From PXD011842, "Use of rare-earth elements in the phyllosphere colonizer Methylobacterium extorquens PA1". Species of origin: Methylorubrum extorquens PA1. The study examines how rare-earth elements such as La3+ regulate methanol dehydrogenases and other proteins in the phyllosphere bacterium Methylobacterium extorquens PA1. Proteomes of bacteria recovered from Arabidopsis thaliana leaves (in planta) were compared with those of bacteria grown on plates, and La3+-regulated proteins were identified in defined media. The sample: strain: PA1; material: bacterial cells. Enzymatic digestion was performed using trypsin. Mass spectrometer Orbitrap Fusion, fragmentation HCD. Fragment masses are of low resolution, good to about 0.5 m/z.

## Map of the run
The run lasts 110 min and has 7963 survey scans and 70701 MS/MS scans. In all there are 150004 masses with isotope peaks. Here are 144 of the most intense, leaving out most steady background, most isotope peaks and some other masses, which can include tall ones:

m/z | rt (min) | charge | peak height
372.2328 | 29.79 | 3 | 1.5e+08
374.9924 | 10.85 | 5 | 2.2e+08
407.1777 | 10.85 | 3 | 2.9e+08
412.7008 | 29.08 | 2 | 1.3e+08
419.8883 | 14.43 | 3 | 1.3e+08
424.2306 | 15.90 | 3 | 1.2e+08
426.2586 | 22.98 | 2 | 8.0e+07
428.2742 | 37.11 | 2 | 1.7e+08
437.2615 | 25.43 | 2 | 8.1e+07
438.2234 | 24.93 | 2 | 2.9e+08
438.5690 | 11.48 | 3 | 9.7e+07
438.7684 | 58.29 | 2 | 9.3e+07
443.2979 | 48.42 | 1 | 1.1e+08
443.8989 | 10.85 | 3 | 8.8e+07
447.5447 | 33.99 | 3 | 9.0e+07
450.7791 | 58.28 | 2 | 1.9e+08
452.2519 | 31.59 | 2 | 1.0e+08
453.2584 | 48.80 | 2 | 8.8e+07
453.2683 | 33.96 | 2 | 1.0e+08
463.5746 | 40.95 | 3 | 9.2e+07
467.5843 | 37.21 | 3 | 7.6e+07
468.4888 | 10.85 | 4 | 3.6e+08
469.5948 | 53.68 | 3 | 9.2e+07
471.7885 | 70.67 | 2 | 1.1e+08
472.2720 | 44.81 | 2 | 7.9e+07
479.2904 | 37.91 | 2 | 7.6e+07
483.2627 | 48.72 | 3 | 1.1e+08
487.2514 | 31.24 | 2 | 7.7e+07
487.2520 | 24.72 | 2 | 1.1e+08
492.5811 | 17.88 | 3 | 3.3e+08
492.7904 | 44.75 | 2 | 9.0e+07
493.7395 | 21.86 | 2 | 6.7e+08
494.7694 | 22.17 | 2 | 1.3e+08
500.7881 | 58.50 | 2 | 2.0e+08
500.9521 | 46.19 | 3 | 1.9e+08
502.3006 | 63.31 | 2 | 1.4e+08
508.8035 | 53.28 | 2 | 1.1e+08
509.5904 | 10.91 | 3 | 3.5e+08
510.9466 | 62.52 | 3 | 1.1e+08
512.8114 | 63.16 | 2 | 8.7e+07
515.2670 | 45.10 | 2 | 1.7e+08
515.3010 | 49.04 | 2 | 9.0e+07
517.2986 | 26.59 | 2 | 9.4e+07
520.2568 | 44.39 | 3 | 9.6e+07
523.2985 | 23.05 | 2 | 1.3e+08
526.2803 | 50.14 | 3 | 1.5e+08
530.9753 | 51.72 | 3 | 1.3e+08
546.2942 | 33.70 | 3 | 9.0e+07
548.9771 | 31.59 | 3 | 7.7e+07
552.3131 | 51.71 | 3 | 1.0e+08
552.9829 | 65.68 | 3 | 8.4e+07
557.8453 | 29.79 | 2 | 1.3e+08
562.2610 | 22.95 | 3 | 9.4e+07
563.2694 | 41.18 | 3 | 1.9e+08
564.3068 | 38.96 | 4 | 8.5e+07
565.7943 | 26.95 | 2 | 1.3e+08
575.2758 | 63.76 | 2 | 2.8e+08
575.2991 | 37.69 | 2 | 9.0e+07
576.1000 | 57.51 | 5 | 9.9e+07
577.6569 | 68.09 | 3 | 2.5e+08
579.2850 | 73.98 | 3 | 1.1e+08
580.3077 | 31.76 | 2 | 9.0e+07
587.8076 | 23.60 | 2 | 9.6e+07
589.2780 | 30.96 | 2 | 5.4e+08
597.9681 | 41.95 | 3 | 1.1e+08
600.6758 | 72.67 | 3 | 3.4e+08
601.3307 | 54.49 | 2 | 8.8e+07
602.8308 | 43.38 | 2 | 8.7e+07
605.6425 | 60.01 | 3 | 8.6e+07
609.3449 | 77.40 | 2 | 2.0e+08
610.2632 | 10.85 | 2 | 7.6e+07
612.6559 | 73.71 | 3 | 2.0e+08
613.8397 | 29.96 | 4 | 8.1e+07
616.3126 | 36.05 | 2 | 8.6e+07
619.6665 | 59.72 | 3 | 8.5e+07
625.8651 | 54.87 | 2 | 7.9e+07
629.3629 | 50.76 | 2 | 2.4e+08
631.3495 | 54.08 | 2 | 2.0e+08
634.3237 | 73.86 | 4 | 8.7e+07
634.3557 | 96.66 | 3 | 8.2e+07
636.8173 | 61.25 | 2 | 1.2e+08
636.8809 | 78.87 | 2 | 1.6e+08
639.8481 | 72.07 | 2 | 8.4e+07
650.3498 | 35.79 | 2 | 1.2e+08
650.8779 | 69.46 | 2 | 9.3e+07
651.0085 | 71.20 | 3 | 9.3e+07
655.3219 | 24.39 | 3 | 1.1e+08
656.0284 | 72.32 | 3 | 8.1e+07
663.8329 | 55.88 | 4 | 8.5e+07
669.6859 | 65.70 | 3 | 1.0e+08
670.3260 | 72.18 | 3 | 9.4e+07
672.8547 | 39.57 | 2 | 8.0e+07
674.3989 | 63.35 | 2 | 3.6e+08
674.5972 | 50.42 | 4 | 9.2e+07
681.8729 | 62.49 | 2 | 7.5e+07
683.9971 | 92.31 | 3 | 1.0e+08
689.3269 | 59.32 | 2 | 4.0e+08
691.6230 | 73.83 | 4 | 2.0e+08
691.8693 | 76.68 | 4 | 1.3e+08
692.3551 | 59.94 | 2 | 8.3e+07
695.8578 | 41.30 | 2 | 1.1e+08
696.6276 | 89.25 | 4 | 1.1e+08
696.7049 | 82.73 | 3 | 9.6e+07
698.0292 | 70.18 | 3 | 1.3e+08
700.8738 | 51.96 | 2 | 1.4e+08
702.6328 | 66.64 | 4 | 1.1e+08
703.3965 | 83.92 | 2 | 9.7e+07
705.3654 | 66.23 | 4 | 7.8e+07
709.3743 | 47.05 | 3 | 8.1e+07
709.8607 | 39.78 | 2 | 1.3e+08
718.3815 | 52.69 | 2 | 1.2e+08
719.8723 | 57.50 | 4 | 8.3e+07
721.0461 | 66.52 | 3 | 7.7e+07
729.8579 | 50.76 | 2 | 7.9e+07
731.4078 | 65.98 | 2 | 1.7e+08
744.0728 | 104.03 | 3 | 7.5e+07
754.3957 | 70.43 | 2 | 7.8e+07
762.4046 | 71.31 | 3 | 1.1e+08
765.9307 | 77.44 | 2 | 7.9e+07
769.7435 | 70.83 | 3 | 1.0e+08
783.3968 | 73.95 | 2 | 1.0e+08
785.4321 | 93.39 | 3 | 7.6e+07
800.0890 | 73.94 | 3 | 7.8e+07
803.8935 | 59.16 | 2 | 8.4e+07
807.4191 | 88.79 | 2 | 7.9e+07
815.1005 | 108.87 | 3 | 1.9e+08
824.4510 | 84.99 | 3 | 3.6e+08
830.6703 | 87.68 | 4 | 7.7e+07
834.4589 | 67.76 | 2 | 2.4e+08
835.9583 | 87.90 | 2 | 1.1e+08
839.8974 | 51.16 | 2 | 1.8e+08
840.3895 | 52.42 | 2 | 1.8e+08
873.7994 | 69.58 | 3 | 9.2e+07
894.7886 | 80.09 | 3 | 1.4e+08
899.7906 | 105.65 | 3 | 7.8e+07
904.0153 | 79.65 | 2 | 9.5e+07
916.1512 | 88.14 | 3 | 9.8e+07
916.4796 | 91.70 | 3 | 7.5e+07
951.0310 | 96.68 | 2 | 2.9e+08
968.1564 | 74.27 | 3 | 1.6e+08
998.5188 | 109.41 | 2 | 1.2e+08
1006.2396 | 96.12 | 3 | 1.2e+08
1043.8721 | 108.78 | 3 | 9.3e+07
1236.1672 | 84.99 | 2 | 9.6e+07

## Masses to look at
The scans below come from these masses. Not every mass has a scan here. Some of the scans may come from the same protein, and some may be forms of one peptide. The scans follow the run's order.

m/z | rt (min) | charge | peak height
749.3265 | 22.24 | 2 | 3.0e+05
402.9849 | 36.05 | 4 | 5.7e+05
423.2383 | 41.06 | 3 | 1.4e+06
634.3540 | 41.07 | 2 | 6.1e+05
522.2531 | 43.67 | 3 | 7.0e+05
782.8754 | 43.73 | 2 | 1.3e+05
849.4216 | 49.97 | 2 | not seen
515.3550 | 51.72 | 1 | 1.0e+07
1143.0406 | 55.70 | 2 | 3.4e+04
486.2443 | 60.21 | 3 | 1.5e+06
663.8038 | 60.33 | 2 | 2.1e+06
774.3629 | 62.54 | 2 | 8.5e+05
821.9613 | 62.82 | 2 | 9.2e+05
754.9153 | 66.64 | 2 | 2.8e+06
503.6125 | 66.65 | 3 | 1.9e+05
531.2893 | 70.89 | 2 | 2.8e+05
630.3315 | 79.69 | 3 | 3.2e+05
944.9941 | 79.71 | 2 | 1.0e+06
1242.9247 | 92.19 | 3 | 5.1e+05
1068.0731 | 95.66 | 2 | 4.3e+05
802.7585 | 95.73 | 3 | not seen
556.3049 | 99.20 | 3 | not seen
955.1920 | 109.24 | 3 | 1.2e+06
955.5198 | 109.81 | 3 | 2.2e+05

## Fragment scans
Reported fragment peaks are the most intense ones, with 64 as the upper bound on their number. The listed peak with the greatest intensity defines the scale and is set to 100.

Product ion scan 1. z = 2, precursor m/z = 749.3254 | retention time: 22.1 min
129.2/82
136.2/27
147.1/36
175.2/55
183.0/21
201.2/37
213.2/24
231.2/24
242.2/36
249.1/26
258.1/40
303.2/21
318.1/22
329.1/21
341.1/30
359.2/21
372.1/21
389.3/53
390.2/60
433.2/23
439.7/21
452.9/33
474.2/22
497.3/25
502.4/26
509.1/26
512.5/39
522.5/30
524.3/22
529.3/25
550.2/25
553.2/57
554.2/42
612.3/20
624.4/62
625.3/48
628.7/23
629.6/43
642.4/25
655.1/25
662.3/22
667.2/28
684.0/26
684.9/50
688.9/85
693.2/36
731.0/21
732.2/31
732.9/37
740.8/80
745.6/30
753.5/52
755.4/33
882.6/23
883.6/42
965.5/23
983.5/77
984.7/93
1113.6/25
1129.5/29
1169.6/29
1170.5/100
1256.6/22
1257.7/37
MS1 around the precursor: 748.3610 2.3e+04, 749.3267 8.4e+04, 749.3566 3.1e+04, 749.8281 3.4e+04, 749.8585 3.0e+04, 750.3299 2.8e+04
Hits: {"GAEAGETEEAYSQR": 0.99}
From: Aminotransferase class III-fold pyridoxal phosphate-dependent enzyme (KEC54_16230, A0AAX3W9N1, Methylorubrum extorquens)
Peak assignments: y1 at 175.2, y2 at 303.2, y3 at 390.2, y4 at 553.2, y5 at 624.4, y6 at 753.5, y7 at 882.6, y8 at 983.5, y10 at 1169.6, b2 at 129.2, b3 at 258.1, b4 at 329.1, y8-H2O at 965.5, b6-H2O at 497.3, Y immonium at 136.2

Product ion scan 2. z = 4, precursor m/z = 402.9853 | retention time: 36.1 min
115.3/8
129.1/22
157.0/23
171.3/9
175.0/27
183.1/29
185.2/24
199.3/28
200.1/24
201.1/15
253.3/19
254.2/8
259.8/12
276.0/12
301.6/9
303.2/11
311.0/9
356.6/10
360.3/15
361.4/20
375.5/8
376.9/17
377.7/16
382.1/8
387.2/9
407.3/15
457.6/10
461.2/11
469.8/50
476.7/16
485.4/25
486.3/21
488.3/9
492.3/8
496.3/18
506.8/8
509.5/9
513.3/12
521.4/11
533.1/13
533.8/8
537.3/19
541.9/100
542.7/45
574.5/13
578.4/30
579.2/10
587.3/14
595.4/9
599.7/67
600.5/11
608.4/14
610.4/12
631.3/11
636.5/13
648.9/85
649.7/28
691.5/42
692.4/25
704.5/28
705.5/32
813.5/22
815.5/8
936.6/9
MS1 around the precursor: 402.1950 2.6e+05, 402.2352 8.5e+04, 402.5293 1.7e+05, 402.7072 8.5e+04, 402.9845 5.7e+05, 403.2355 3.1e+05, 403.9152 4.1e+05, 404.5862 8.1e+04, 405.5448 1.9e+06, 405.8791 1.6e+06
Hits: {"IAQVDLRPENLGKR": 0.99}
From: Pyruvate dehydrogenase [ubiquinone] (poxB, A0AAX3WMM7, Methylorubrum extorquens)
Peak assignments: y1 at 175.0, y2 at 303.2, y3 at 360.3, y5 at 587.3, y7 at 813.5, y7^2 at 407.3, y8^2 at 485.4, y9^2 at 541.9, y10^2 at 599.7, y11^2 at 648.9, b2 at 185.2

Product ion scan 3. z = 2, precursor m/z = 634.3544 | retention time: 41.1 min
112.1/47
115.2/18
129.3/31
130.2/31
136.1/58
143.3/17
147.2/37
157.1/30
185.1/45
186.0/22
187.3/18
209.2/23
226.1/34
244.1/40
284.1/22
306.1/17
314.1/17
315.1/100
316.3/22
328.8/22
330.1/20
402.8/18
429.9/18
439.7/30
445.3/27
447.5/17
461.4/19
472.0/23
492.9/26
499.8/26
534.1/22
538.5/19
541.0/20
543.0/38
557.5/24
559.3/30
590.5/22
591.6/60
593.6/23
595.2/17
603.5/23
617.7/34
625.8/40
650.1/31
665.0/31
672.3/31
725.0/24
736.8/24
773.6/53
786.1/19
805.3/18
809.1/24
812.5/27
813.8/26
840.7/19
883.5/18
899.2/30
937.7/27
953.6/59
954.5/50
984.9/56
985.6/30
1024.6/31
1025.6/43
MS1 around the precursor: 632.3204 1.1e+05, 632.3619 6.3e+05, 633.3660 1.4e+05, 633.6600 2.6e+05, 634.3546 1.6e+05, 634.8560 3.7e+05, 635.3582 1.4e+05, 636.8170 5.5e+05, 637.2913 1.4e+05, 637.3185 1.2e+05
Hits: {"SPVGDIRIDAPK": 0.98}
From: 2-dehydropantoate 2-reductase (panE, A0AAX3W9E3, Methylorubrum extorquens)
Peak assignments: y1 at 147.2, y2 at 244.1, y3 at 315.1, y7 at 812.5, y9^2 at 492.9, b2 at 185.1, b3 at 284.1, b9 at 953.6, b10 at 1024.6, y2-H2O at 226.1, a2 at 157.1

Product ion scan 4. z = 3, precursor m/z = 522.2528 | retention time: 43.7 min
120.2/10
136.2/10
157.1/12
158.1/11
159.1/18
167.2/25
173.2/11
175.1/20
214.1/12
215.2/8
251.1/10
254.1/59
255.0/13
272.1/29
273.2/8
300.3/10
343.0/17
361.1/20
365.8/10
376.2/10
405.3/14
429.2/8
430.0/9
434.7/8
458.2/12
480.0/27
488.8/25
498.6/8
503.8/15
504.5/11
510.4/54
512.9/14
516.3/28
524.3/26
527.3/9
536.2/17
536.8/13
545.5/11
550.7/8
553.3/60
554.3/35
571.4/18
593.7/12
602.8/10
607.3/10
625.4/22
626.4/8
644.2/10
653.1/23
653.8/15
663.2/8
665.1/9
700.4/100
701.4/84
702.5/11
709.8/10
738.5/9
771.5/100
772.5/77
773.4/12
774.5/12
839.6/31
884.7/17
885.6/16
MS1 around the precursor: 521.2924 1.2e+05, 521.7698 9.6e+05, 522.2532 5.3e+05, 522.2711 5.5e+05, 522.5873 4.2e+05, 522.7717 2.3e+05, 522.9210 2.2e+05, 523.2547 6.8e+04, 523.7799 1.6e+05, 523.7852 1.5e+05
Hits: {"QMTDLHTLTYGER": 0.99}
From: 2-dehydropantoate 2-reductase (panE, A0AAX3W9E3, Methylorubrum extorquens)
Peak assignments: y1 at 175.1, y4 at 524.3, y5 at 625.4, y6 at 738.5, y7 at 839.6, y8^2 at 488.8, y9^2 at 545.5, y1-H2O at 157.1, y5-H2O at 607.3, b4-H2O at 458.2, b3 or y3 at 361.1, y10^2 or b10^2 at 602.8, precursor-H2O^3 at 516.3, Y immonium at 136.2, y5+i at 626.4

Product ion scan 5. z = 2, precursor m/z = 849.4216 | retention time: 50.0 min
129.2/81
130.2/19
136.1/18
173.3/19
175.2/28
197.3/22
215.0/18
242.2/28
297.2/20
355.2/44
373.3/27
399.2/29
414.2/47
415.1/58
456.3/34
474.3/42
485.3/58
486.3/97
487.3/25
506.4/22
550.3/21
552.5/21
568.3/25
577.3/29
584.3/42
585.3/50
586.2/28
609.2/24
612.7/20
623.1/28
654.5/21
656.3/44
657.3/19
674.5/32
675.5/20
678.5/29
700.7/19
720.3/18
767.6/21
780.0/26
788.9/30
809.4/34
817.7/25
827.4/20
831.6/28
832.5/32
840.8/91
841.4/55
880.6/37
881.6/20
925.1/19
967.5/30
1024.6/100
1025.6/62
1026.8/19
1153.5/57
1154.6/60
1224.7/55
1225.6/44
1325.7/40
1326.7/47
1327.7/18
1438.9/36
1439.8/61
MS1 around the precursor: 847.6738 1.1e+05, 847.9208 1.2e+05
Hits: {"KMLTAEGSAMTASMLR": 0.99}
From: 2-dehydropantoate 2-reductase (panE, A0AAX3W9E3, Methylorubrum extorquens)
Peak assignments: y1 at 175.2, y4 at 506.4, y5 at 577.3, y6 at 678.5, y7 at 809.4, y8 at 880.6, y9 at 967.5, y10 at 1024.6, y11 at 1153.5, y12 at 1224.7, y13 at 1325.7, y14 at 1438.9, y14^2 at 720.3, b3 at 373.3, b4 at 474.3, b6 at 674.5, y13-H2O^2 at 654.5, b2-H2O at 242.2, b3-H2O at 355.2, b4-H2O at 456.3, b6-H2O at 656.3, precursor-H2O^2 at 840.8, y8+i at 881.6, y10+i at 1025.6, y12+i at 1225.6

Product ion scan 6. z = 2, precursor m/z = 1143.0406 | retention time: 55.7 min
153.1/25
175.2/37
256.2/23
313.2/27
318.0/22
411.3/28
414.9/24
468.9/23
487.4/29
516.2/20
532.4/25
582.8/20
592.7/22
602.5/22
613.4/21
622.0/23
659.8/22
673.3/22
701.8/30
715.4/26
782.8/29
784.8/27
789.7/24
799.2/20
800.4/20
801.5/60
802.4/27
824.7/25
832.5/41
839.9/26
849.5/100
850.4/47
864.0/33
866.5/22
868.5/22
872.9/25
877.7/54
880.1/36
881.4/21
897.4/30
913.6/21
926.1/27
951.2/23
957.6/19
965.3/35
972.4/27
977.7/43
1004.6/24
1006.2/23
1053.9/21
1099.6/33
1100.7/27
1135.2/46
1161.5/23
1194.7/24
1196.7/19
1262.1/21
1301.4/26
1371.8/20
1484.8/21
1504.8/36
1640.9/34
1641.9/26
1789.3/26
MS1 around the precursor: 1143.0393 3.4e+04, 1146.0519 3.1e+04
Hits: {"AFIEALHDEC(+57.02)QAVAGANGNAAR": 0.90}
From: 2-dehydropantoate 2-reductase (panE, A0AAX3W9E3, Methylorubrum extorquens)
Peak assignments: y1 at 175.2, y6 at 602.5, y7 at 673.3, y9 at 801.5, y12 at 1099.6, y16 at 1640.9, y17^2 at 877.7, y19^2 at 977.7, b5 at 532.4, b8 at 897.4, b13 at 1484.8, y17-H2O^2 at 868.5, y9+i at 802.4, y12+i at 1100.7, y16+i at 1641.9

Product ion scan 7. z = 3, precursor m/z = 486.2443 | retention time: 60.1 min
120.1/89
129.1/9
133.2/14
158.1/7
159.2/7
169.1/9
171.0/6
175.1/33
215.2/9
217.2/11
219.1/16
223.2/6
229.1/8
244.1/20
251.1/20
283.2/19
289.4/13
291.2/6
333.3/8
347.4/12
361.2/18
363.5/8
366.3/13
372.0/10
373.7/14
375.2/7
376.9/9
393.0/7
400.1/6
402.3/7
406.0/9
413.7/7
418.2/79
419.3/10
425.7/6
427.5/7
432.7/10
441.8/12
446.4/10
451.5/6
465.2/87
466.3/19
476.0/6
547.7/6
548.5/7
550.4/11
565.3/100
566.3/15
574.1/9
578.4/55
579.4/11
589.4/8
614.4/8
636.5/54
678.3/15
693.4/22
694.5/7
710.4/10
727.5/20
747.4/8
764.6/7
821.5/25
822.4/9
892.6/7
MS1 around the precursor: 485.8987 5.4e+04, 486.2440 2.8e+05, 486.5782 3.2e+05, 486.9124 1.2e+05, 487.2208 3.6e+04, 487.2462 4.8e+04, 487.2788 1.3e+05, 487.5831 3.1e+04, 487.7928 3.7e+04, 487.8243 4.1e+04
Hits: {"HLDVLDQAFGADR": 0.99}
From: 2-dehydropantoate 2-reductase (panE, A0AAX3W9E3, Methylorubrum extorquens)
Peak assignments: y1 at 175.1, y3 at 361.2, y4 at 418.2, y5 at 565.3, y5^2 at 283.2, y6 at 636.5, b2 at 251.1, b3 at 366.3, b4 at 465.2, b5 at 578.4, b6 at 693.4, b6^2 at 347.4, b7 at 821.5, y1-NH3 at 158.1, y7-NH3 at 747.4, b7-H2O^2 at 402.3, a2 at 223.2, a5 at 550.4, F immonium at 120.1, y4+i at 419.3, b4+i at 466.3, y5+i at 566.3, b5+i at 579.4, b6+i at 694.5, b7+i at 822.4

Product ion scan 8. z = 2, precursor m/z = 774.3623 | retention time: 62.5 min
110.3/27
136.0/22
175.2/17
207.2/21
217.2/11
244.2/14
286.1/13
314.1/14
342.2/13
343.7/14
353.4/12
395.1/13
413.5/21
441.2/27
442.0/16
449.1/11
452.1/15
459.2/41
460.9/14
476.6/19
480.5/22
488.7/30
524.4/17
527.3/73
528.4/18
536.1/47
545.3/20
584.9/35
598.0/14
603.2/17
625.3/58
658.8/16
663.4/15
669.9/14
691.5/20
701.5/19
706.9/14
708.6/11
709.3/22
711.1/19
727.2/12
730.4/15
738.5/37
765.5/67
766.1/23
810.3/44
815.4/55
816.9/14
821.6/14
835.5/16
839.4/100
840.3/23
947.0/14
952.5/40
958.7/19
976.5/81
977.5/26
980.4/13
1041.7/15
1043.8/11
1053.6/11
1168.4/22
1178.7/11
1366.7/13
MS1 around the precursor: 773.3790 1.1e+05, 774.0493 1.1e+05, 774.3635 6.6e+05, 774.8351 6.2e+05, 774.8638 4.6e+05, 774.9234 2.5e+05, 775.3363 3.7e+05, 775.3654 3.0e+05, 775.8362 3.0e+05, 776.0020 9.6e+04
Against scan 4, the neutral mass is about 17.03 Da lighter. The peaks in common include scan 4's y1, y4, y5, y6, y7, y8^2 and y9^2.
Hits: {"(-17.03)-QMTDLHTLTYGER": 0.99}
From: 2-dehydropantoate 2-reductase (panE, A0AAX3W9E3, Methylorubrum extorquens)
Peak assignments: y1 at 175.2, y4 at 524.4, y5 at 625.3, y6 at 738.5, y7 at 839.4, y8 at 976.5, y8^2 at 488.7, y9^2 at 545.3, b4 at 459.2, b6 at 709.3, b7 at 810.3, b4-H2O at 441.2, precursor-H2O^2 at 765.5, Y immonium at 136.0, y7+i at 840.3, y8+i at 977.5

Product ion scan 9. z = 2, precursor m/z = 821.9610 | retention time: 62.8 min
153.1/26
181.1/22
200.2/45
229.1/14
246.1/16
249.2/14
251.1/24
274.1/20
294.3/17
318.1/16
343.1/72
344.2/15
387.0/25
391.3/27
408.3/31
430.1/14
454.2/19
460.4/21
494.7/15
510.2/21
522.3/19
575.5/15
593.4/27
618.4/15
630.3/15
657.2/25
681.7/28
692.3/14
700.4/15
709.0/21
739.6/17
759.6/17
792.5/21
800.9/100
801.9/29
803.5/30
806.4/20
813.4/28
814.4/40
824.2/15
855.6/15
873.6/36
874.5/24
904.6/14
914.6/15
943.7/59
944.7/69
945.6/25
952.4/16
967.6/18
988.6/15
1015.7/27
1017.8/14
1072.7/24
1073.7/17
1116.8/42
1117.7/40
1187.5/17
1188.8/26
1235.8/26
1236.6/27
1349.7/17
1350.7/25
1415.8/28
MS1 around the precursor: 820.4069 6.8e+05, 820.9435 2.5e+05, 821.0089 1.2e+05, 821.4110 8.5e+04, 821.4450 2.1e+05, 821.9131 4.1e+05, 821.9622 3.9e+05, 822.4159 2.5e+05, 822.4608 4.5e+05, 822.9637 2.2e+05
Hits: not identified

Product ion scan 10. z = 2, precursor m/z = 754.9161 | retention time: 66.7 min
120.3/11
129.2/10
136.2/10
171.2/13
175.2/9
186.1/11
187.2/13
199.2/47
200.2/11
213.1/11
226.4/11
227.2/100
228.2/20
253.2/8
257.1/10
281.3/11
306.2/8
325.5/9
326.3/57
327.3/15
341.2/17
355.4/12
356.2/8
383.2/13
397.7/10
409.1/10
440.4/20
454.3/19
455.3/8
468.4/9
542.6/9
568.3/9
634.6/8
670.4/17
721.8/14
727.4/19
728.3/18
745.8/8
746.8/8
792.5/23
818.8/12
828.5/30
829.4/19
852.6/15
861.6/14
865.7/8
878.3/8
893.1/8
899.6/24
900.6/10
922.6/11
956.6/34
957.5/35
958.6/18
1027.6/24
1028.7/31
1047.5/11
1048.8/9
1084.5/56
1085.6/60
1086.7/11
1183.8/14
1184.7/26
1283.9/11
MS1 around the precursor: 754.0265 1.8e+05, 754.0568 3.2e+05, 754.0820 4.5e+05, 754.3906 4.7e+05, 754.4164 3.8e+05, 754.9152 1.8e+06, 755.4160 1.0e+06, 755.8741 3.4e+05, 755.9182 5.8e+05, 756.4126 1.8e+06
Hits: {"ILVVGAGATGGYFGAR": 0.99}
From: 2-dehydropantoate 2-reductase (panE, A0AAX3W9E3, Methylorubrum extorquens)
Peak assignments: y1 at 175.2, y6 at 670.4, y7 at 727.4, y8 at 828.5, y9 at 899.6, y10 at 956.6, y11 at 1027.6, y12 at 1084.5, y13 at 1183.8, b2 at 227.2, b3 at 326.3, a2 at 199.2, Y immonium at 136.2, y8+i at 829.4, y9+i at 900.6

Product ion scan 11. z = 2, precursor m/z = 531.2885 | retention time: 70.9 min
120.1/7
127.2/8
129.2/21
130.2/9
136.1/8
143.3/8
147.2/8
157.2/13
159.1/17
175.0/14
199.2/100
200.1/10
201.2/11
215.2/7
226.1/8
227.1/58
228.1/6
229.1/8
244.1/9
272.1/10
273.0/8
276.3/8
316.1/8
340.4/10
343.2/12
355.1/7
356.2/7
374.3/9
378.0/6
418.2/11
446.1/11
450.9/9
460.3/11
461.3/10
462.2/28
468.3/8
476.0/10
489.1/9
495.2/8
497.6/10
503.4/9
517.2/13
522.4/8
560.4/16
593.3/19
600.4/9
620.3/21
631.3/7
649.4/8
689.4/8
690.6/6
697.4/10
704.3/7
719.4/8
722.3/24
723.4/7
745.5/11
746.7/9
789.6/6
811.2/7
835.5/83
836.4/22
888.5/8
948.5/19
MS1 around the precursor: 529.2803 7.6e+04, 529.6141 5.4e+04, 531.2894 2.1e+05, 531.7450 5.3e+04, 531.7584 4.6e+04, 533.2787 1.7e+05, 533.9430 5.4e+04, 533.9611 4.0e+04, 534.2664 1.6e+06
Hits: {"ILLEMWEK": 0.99}
From: 2-dehydropantoate 2-reductase (panE, A0AAX3W9E3, Methylorubrum extorquens)
Peak assignments: y1 at 147.2, y2 at 276.3, y3 at 462.2, y4 at 593.3, y5 at 722.3, y6 at 835.5, y6^2 at 418.2, y7 at 948.5, b2 at 227.1, b3 at 340.4, b5 at 600.4, y1-H2O at 129.2, y5-H2O at 704.3, a2 at 199.2, precursor-H2O^2 at 522.4, W immonium at 159.1, y5+i at 723.4, y6+i at 836.4

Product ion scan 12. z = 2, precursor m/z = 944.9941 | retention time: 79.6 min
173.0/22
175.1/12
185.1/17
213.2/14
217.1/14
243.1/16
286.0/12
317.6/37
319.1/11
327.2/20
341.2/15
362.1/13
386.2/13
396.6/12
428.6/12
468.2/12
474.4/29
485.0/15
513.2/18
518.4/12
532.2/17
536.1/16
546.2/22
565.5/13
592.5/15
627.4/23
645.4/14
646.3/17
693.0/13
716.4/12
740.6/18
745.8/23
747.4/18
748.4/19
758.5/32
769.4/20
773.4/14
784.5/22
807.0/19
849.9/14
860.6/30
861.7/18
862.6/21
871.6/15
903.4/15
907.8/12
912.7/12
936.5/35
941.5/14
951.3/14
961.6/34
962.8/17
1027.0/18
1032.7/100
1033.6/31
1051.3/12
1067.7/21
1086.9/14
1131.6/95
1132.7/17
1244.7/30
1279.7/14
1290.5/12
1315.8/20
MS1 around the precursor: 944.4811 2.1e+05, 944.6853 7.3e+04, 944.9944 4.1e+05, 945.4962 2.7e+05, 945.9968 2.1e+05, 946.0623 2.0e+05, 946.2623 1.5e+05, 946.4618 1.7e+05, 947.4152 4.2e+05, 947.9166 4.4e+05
Hits: {"VLGGSC(+57.02)AIVATLTGDGEIR": 0.99}
From: 2-dehydropantoate 2-reductase (panE, A0AAX3W9E3, Methylorubrum extorquens)
Peak assignments: y1 at 175.1, y4 at 474.4, y6 at 646.3, y7 at 747.4, y8 at 860.6, y9 at 961.6, y10 at 1032.7, y11 at 1131.6, y12 at 1244.7, y13 at 1315.8, b2 at 213.2, b4 at 327.2, b7 at 645.4, b8 at 758.5, b7-H2O at 627.4, precursor-H2O^2 at 936.5, y8+i at 861.7, y9+i at 962.8, y10+i at 1033.6, y11+i at 1132.7

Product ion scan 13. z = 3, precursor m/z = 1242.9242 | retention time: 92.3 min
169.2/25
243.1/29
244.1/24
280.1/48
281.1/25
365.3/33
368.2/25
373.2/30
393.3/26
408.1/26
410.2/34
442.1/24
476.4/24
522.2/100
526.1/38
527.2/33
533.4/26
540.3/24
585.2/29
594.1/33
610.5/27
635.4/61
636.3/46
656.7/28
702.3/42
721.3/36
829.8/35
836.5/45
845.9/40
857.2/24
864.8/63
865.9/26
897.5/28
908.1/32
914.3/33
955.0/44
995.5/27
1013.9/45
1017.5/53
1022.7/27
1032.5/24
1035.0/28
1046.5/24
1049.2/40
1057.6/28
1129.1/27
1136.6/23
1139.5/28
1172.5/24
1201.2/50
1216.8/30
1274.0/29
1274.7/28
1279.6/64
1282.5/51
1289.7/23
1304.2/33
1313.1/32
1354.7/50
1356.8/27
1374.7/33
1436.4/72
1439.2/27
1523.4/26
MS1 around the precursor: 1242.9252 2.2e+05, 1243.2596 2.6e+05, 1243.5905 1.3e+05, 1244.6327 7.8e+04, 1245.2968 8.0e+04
Hits: unknown

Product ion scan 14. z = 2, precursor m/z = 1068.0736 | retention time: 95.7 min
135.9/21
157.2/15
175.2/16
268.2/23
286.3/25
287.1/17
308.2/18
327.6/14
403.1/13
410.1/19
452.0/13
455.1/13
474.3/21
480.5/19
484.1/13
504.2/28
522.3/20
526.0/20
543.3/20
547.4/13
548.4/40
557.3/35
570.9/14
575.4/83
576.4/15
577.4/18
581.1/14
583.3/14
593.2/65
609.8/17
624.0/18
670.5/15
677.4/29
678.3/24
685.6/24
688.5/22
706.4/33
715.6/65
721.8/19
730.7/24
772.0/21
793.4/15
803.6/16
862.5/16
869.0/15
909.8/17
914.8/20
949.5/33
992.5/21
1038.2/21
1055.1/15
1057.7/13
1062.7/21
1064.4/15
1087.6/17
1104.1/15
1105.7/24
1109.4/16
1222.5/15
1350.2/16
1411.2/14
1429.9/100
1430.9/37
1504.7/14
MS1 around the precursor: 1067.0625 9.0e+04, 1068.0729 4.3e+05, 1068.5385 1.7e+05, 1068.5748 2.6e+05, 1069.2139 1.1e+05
Hits: {"ALTSGYLPLGGISIDEPLYR": 0.90}
From: Aminotransferase class III-fold pyridoxal phosphate-dependent enzyme (KEC54_16230, A0AAX3W9N1, Methylorubrum extorquens)
Peak assignments: y1 at 175.2, y4 at 548.4, y5 at 677.4, y8 at 992.5, y9 at 1105.7, y13 at 1429.9, y13^2 at 715.6, y14^2 at 772.0, b3 at 286.3, b6 at 593.2, b7 at 706.4, b3-H2O at 268.2, b6-H2O at 575.4, b7-H2O at 688.5, a2 at 157.2, b6-H2O+i at 576.4, y13+i at 1430.9

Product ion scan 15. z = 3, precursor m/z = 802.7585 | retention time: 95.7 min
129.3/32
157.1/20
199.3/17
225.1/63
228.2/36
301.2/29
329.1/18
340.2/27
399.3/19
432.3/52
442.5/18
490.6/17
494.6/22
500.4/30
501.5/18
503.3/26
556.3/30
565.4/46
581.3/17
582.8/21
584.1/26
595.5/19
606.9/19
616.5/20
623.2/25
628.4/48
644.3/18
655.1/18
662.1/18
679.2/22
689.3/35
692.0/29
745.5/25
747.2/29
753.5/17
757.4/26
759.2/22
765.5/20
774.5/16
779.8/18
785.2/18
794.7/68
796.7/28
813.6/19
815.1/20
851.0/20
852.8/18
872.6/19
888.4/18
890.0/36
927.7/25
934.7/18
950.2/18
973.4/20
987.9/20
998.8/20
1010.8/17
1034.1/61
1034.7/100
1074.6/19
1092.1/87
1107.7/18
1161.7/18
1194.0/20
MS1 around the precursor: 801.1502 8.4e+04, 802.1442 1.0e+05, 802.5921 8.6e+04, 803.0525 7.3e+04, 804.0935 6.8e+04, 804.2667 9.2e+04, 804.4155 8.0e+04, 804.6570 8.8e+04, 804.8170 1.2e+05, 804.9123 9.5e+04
Hits: {"SHDPAIELAETLKELMPVPTSK": 0.99}
From: Aminotransferase class III-fold pyridoxal phosphate-dependent enzyme (KEC54_16230, A0AAX3W9N1, Methylorubrum extorquens)
Peak assignments: y4 at 432.3, y6 at 628.4, y8 at 872.6, y10^2 at 565.4, y17^2 at 950.2, y19^2 at 1034.1, y20^2 at 1092.1, b2 at 225.1, b3 at 340.2, b9 at 934.7, b11^2 at 582.8, b16^2 at 890.0, y1-H2O at 129.3

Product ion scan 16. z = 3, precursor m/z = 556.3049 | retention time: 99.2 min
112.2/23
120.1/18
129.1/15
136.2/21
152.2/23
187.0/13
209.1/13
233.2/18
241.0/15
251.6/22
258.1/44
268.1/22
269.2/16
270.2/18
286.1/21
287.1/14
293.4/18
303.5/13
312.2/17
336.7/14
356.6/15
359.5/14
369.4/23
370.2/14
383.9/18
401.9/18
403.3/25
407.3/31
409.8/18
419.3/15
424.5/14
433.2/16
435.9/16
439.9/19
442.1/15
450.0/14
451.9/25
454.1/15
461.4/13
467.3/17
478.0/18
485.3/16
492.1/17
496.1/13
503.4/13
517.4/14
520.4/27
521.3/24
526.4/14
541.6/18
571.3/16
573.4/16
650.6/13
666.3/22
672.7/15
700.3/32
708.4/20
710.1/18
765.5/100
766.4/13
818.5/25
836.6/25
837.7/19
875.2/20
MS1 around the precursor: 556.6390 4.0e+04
Hits: {"WVFLATLAGSTTLMR": 0.99}
From: 2-dehydropantoate 2-reductase (panE, A0AAX3W9E3, Methylorubrum extorquens)
Peak assignments: y3 at 419.3, y4 at 520.4, y6 at 708.4, y7 at 765.5, y8 at 836.6, b3 at 433.2, b8^2 at 451.9, b7-H2O^2 at 407.3, a2 at 258.1, F immonium at 120.1, y7+i at 766.4

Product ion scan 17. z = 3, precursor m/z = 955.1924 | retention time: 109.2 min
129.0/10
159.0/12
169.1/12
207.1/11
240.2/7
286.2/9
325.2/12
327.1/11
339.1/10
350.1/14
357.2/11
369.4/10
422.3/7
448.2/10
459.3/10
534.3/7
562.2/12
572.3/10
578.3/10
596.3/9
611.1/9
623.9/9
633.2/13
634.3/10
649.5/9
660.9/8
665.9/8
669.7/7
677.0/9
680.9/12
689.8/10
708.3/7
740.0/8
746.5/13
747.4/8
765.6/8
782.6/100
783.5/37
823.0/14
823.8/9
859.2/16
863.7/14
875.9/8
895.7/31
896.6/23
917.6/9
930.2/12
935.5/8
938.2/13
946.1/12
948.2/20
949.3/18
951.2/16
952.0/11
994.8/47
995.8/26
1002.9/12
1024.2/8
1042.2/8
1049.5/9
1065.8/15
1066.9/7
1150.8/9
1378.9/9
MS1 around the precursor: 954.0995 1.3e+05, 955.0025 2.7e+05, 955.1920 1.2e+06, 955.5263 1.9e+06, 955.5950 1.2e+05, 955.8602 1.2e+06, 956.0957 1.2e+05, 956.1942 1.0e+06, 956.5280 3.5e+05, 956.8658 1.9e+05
Hits: {"AYDLDSVVADVAPAVGPGTAVLPILNGLR": 0.90}
From: 2-dehydropantoate 2-reductase (panE, A0AAX3W9E3, Methylorubrum extorquens)
Peak assignments: y4 at 459.3, y7 at 782.6, y8 at 895.7, y9 at 994.8, y10 at 1065.8, y14^2 at 689.8, y17^2 at 823.0, b3 at 350.1, b5 at 578.3, b8 at 863.7, b10 at 1049.5, b20^2 at 935.5, b7-H2O at 746.5, y7+i at 783.5, y8+i at 896.6, y9+i at 995.8, y10+i at 1066.9

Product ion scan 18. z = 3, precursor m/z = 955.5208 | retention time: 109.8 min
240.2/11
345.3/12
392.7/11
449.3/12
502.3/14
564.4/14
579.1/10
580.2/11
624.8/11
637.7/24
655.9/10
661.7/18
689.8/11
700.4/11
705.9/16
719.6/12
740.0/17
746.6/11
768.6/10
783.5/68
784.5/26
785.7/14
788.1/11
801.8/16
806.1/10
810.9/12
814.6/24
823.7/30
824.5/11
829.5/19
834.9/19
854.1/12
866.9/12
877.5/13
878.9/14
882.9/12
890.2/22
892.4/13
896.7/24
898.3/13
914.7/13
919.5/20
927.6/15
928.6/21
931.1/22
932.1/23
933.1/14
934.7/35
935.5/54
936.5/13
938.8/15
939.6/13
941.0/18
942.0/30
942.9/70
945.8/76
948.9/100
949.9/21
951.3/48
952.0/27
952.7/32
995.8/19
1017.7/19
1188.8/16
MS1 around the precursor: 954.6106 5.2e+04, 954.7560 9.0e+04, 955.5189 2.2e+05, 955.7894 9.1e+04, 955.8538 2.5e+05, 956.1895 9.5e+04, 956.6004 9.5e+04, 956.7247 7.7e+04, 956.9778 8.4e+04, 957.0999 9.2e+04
Hits: {"AYDLDSVVADVAPAVGPGTAVLPILN(+0.98)GLR": 0.40}
From: 2-dehydropantoate 2-reductase (panE, A0AAX3W9E3, Methylorubrum extorquens), if the peptide is right
Peak assignments: y3 at 345.3, y7 at 783.5, y8 at 896.7, y9 at 995.8, y13^2 at 661.7, y17^2 at 823.7, b9 at 934.7, b20^2 at 935.5, y7+i at 784.5

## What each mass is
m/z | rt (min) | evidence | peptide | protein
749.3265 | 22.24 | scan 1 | GAEAGETEEAYSQR | Aminotransferase class III-fold pyridoxal phosphate-dependent enzyme (A0AAX3W9N1)
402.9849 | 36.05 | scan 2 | IAQVDLRPENLGKR | poxB
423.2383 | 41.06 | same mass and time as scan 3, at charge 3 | SPVGDIRIDAPK | panE
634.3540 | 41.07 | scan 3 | SPVGDIRIDAPK | panE
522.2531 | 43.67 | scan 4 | QMTDLHTLTYGER | panE
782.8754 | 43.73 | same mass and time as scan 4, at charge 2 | QMTDLHTLTYGER | panE
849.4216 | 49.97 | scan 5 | KMLTAEGSAMTASMLR | panE
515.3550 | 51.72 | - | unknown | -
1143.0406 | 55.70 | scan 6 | AFIEALHDEC(+57.02)QAVAGANGNAAR | panE
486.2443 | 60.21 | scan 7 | HLDVLDQAFGADR | panE
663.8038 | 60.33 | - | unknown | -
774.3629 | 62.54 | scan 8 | (-17.03)-QMTDLHTLTYGER | panE
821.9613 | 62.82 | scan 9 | unknown | -
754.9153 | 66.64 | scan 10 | ILVVGAGATGGYFGAR | panE
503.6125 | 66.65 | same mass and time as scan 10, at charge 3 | ILVVGAGATGGYFGAR | panE
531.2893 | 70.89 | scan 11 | ILLEMWEK | panE
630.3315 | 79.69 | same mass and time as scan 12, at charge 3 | VLGGSC(+57.02)AIVATLTGDGEIR | panE
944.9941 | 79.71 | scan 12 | VLGGSC(+57.02)AIVATLTGDGEIR | panE
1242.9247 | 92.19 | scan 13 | unknown | -
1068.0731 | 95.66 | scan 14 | ALTSGYLPLGGISIDEPLYR | Aminotransferase class III-fold pyridoxal phosphate-dependent enzyme (A0AAX3W9N1)
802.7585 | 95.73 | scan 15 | SHDPAIELAETLKELMPVPTSK | Aminotransferase class III-fold pyridoxal phosphate-dependent enzyme (A0AAX3W9N1)
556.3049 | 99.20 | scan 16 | WVFLATLAGSTTLMR | panE
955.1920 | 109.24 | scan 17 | AYDLDSVVADVAPAVGPGTAVLPILNGLR | panE
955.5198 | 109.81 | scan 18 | AYDLDSVVADVAPAVGPGTAVLPILN(+0.98)GLR (only a guess) | panE, if the peptide is right

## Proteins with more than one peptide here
- Scans 1, 14 and 15: 3 peptides of Aminotransferase class III-fold pyridoxal phosphate-dependent enzyme (KEC54_16230, A0AAX3W9N1, Methylorubrum extorquens). These scans cover residues 87-108, 186-199 and 285-304 of its 463 residues.
- Scans 3, 4, 5, 6, 7, 8, 10, 11, 12, 16 and 17: 10 peptides of 2-dehydropantoate 2-reductase (panE, A0AAX3W9E3, Methylorubrum extorquens). These scans cover residues 3-18, 47-58, 80-153, 181-203, 217-238 and 247-262 of its 312 residues. Scan 18 may belong here too.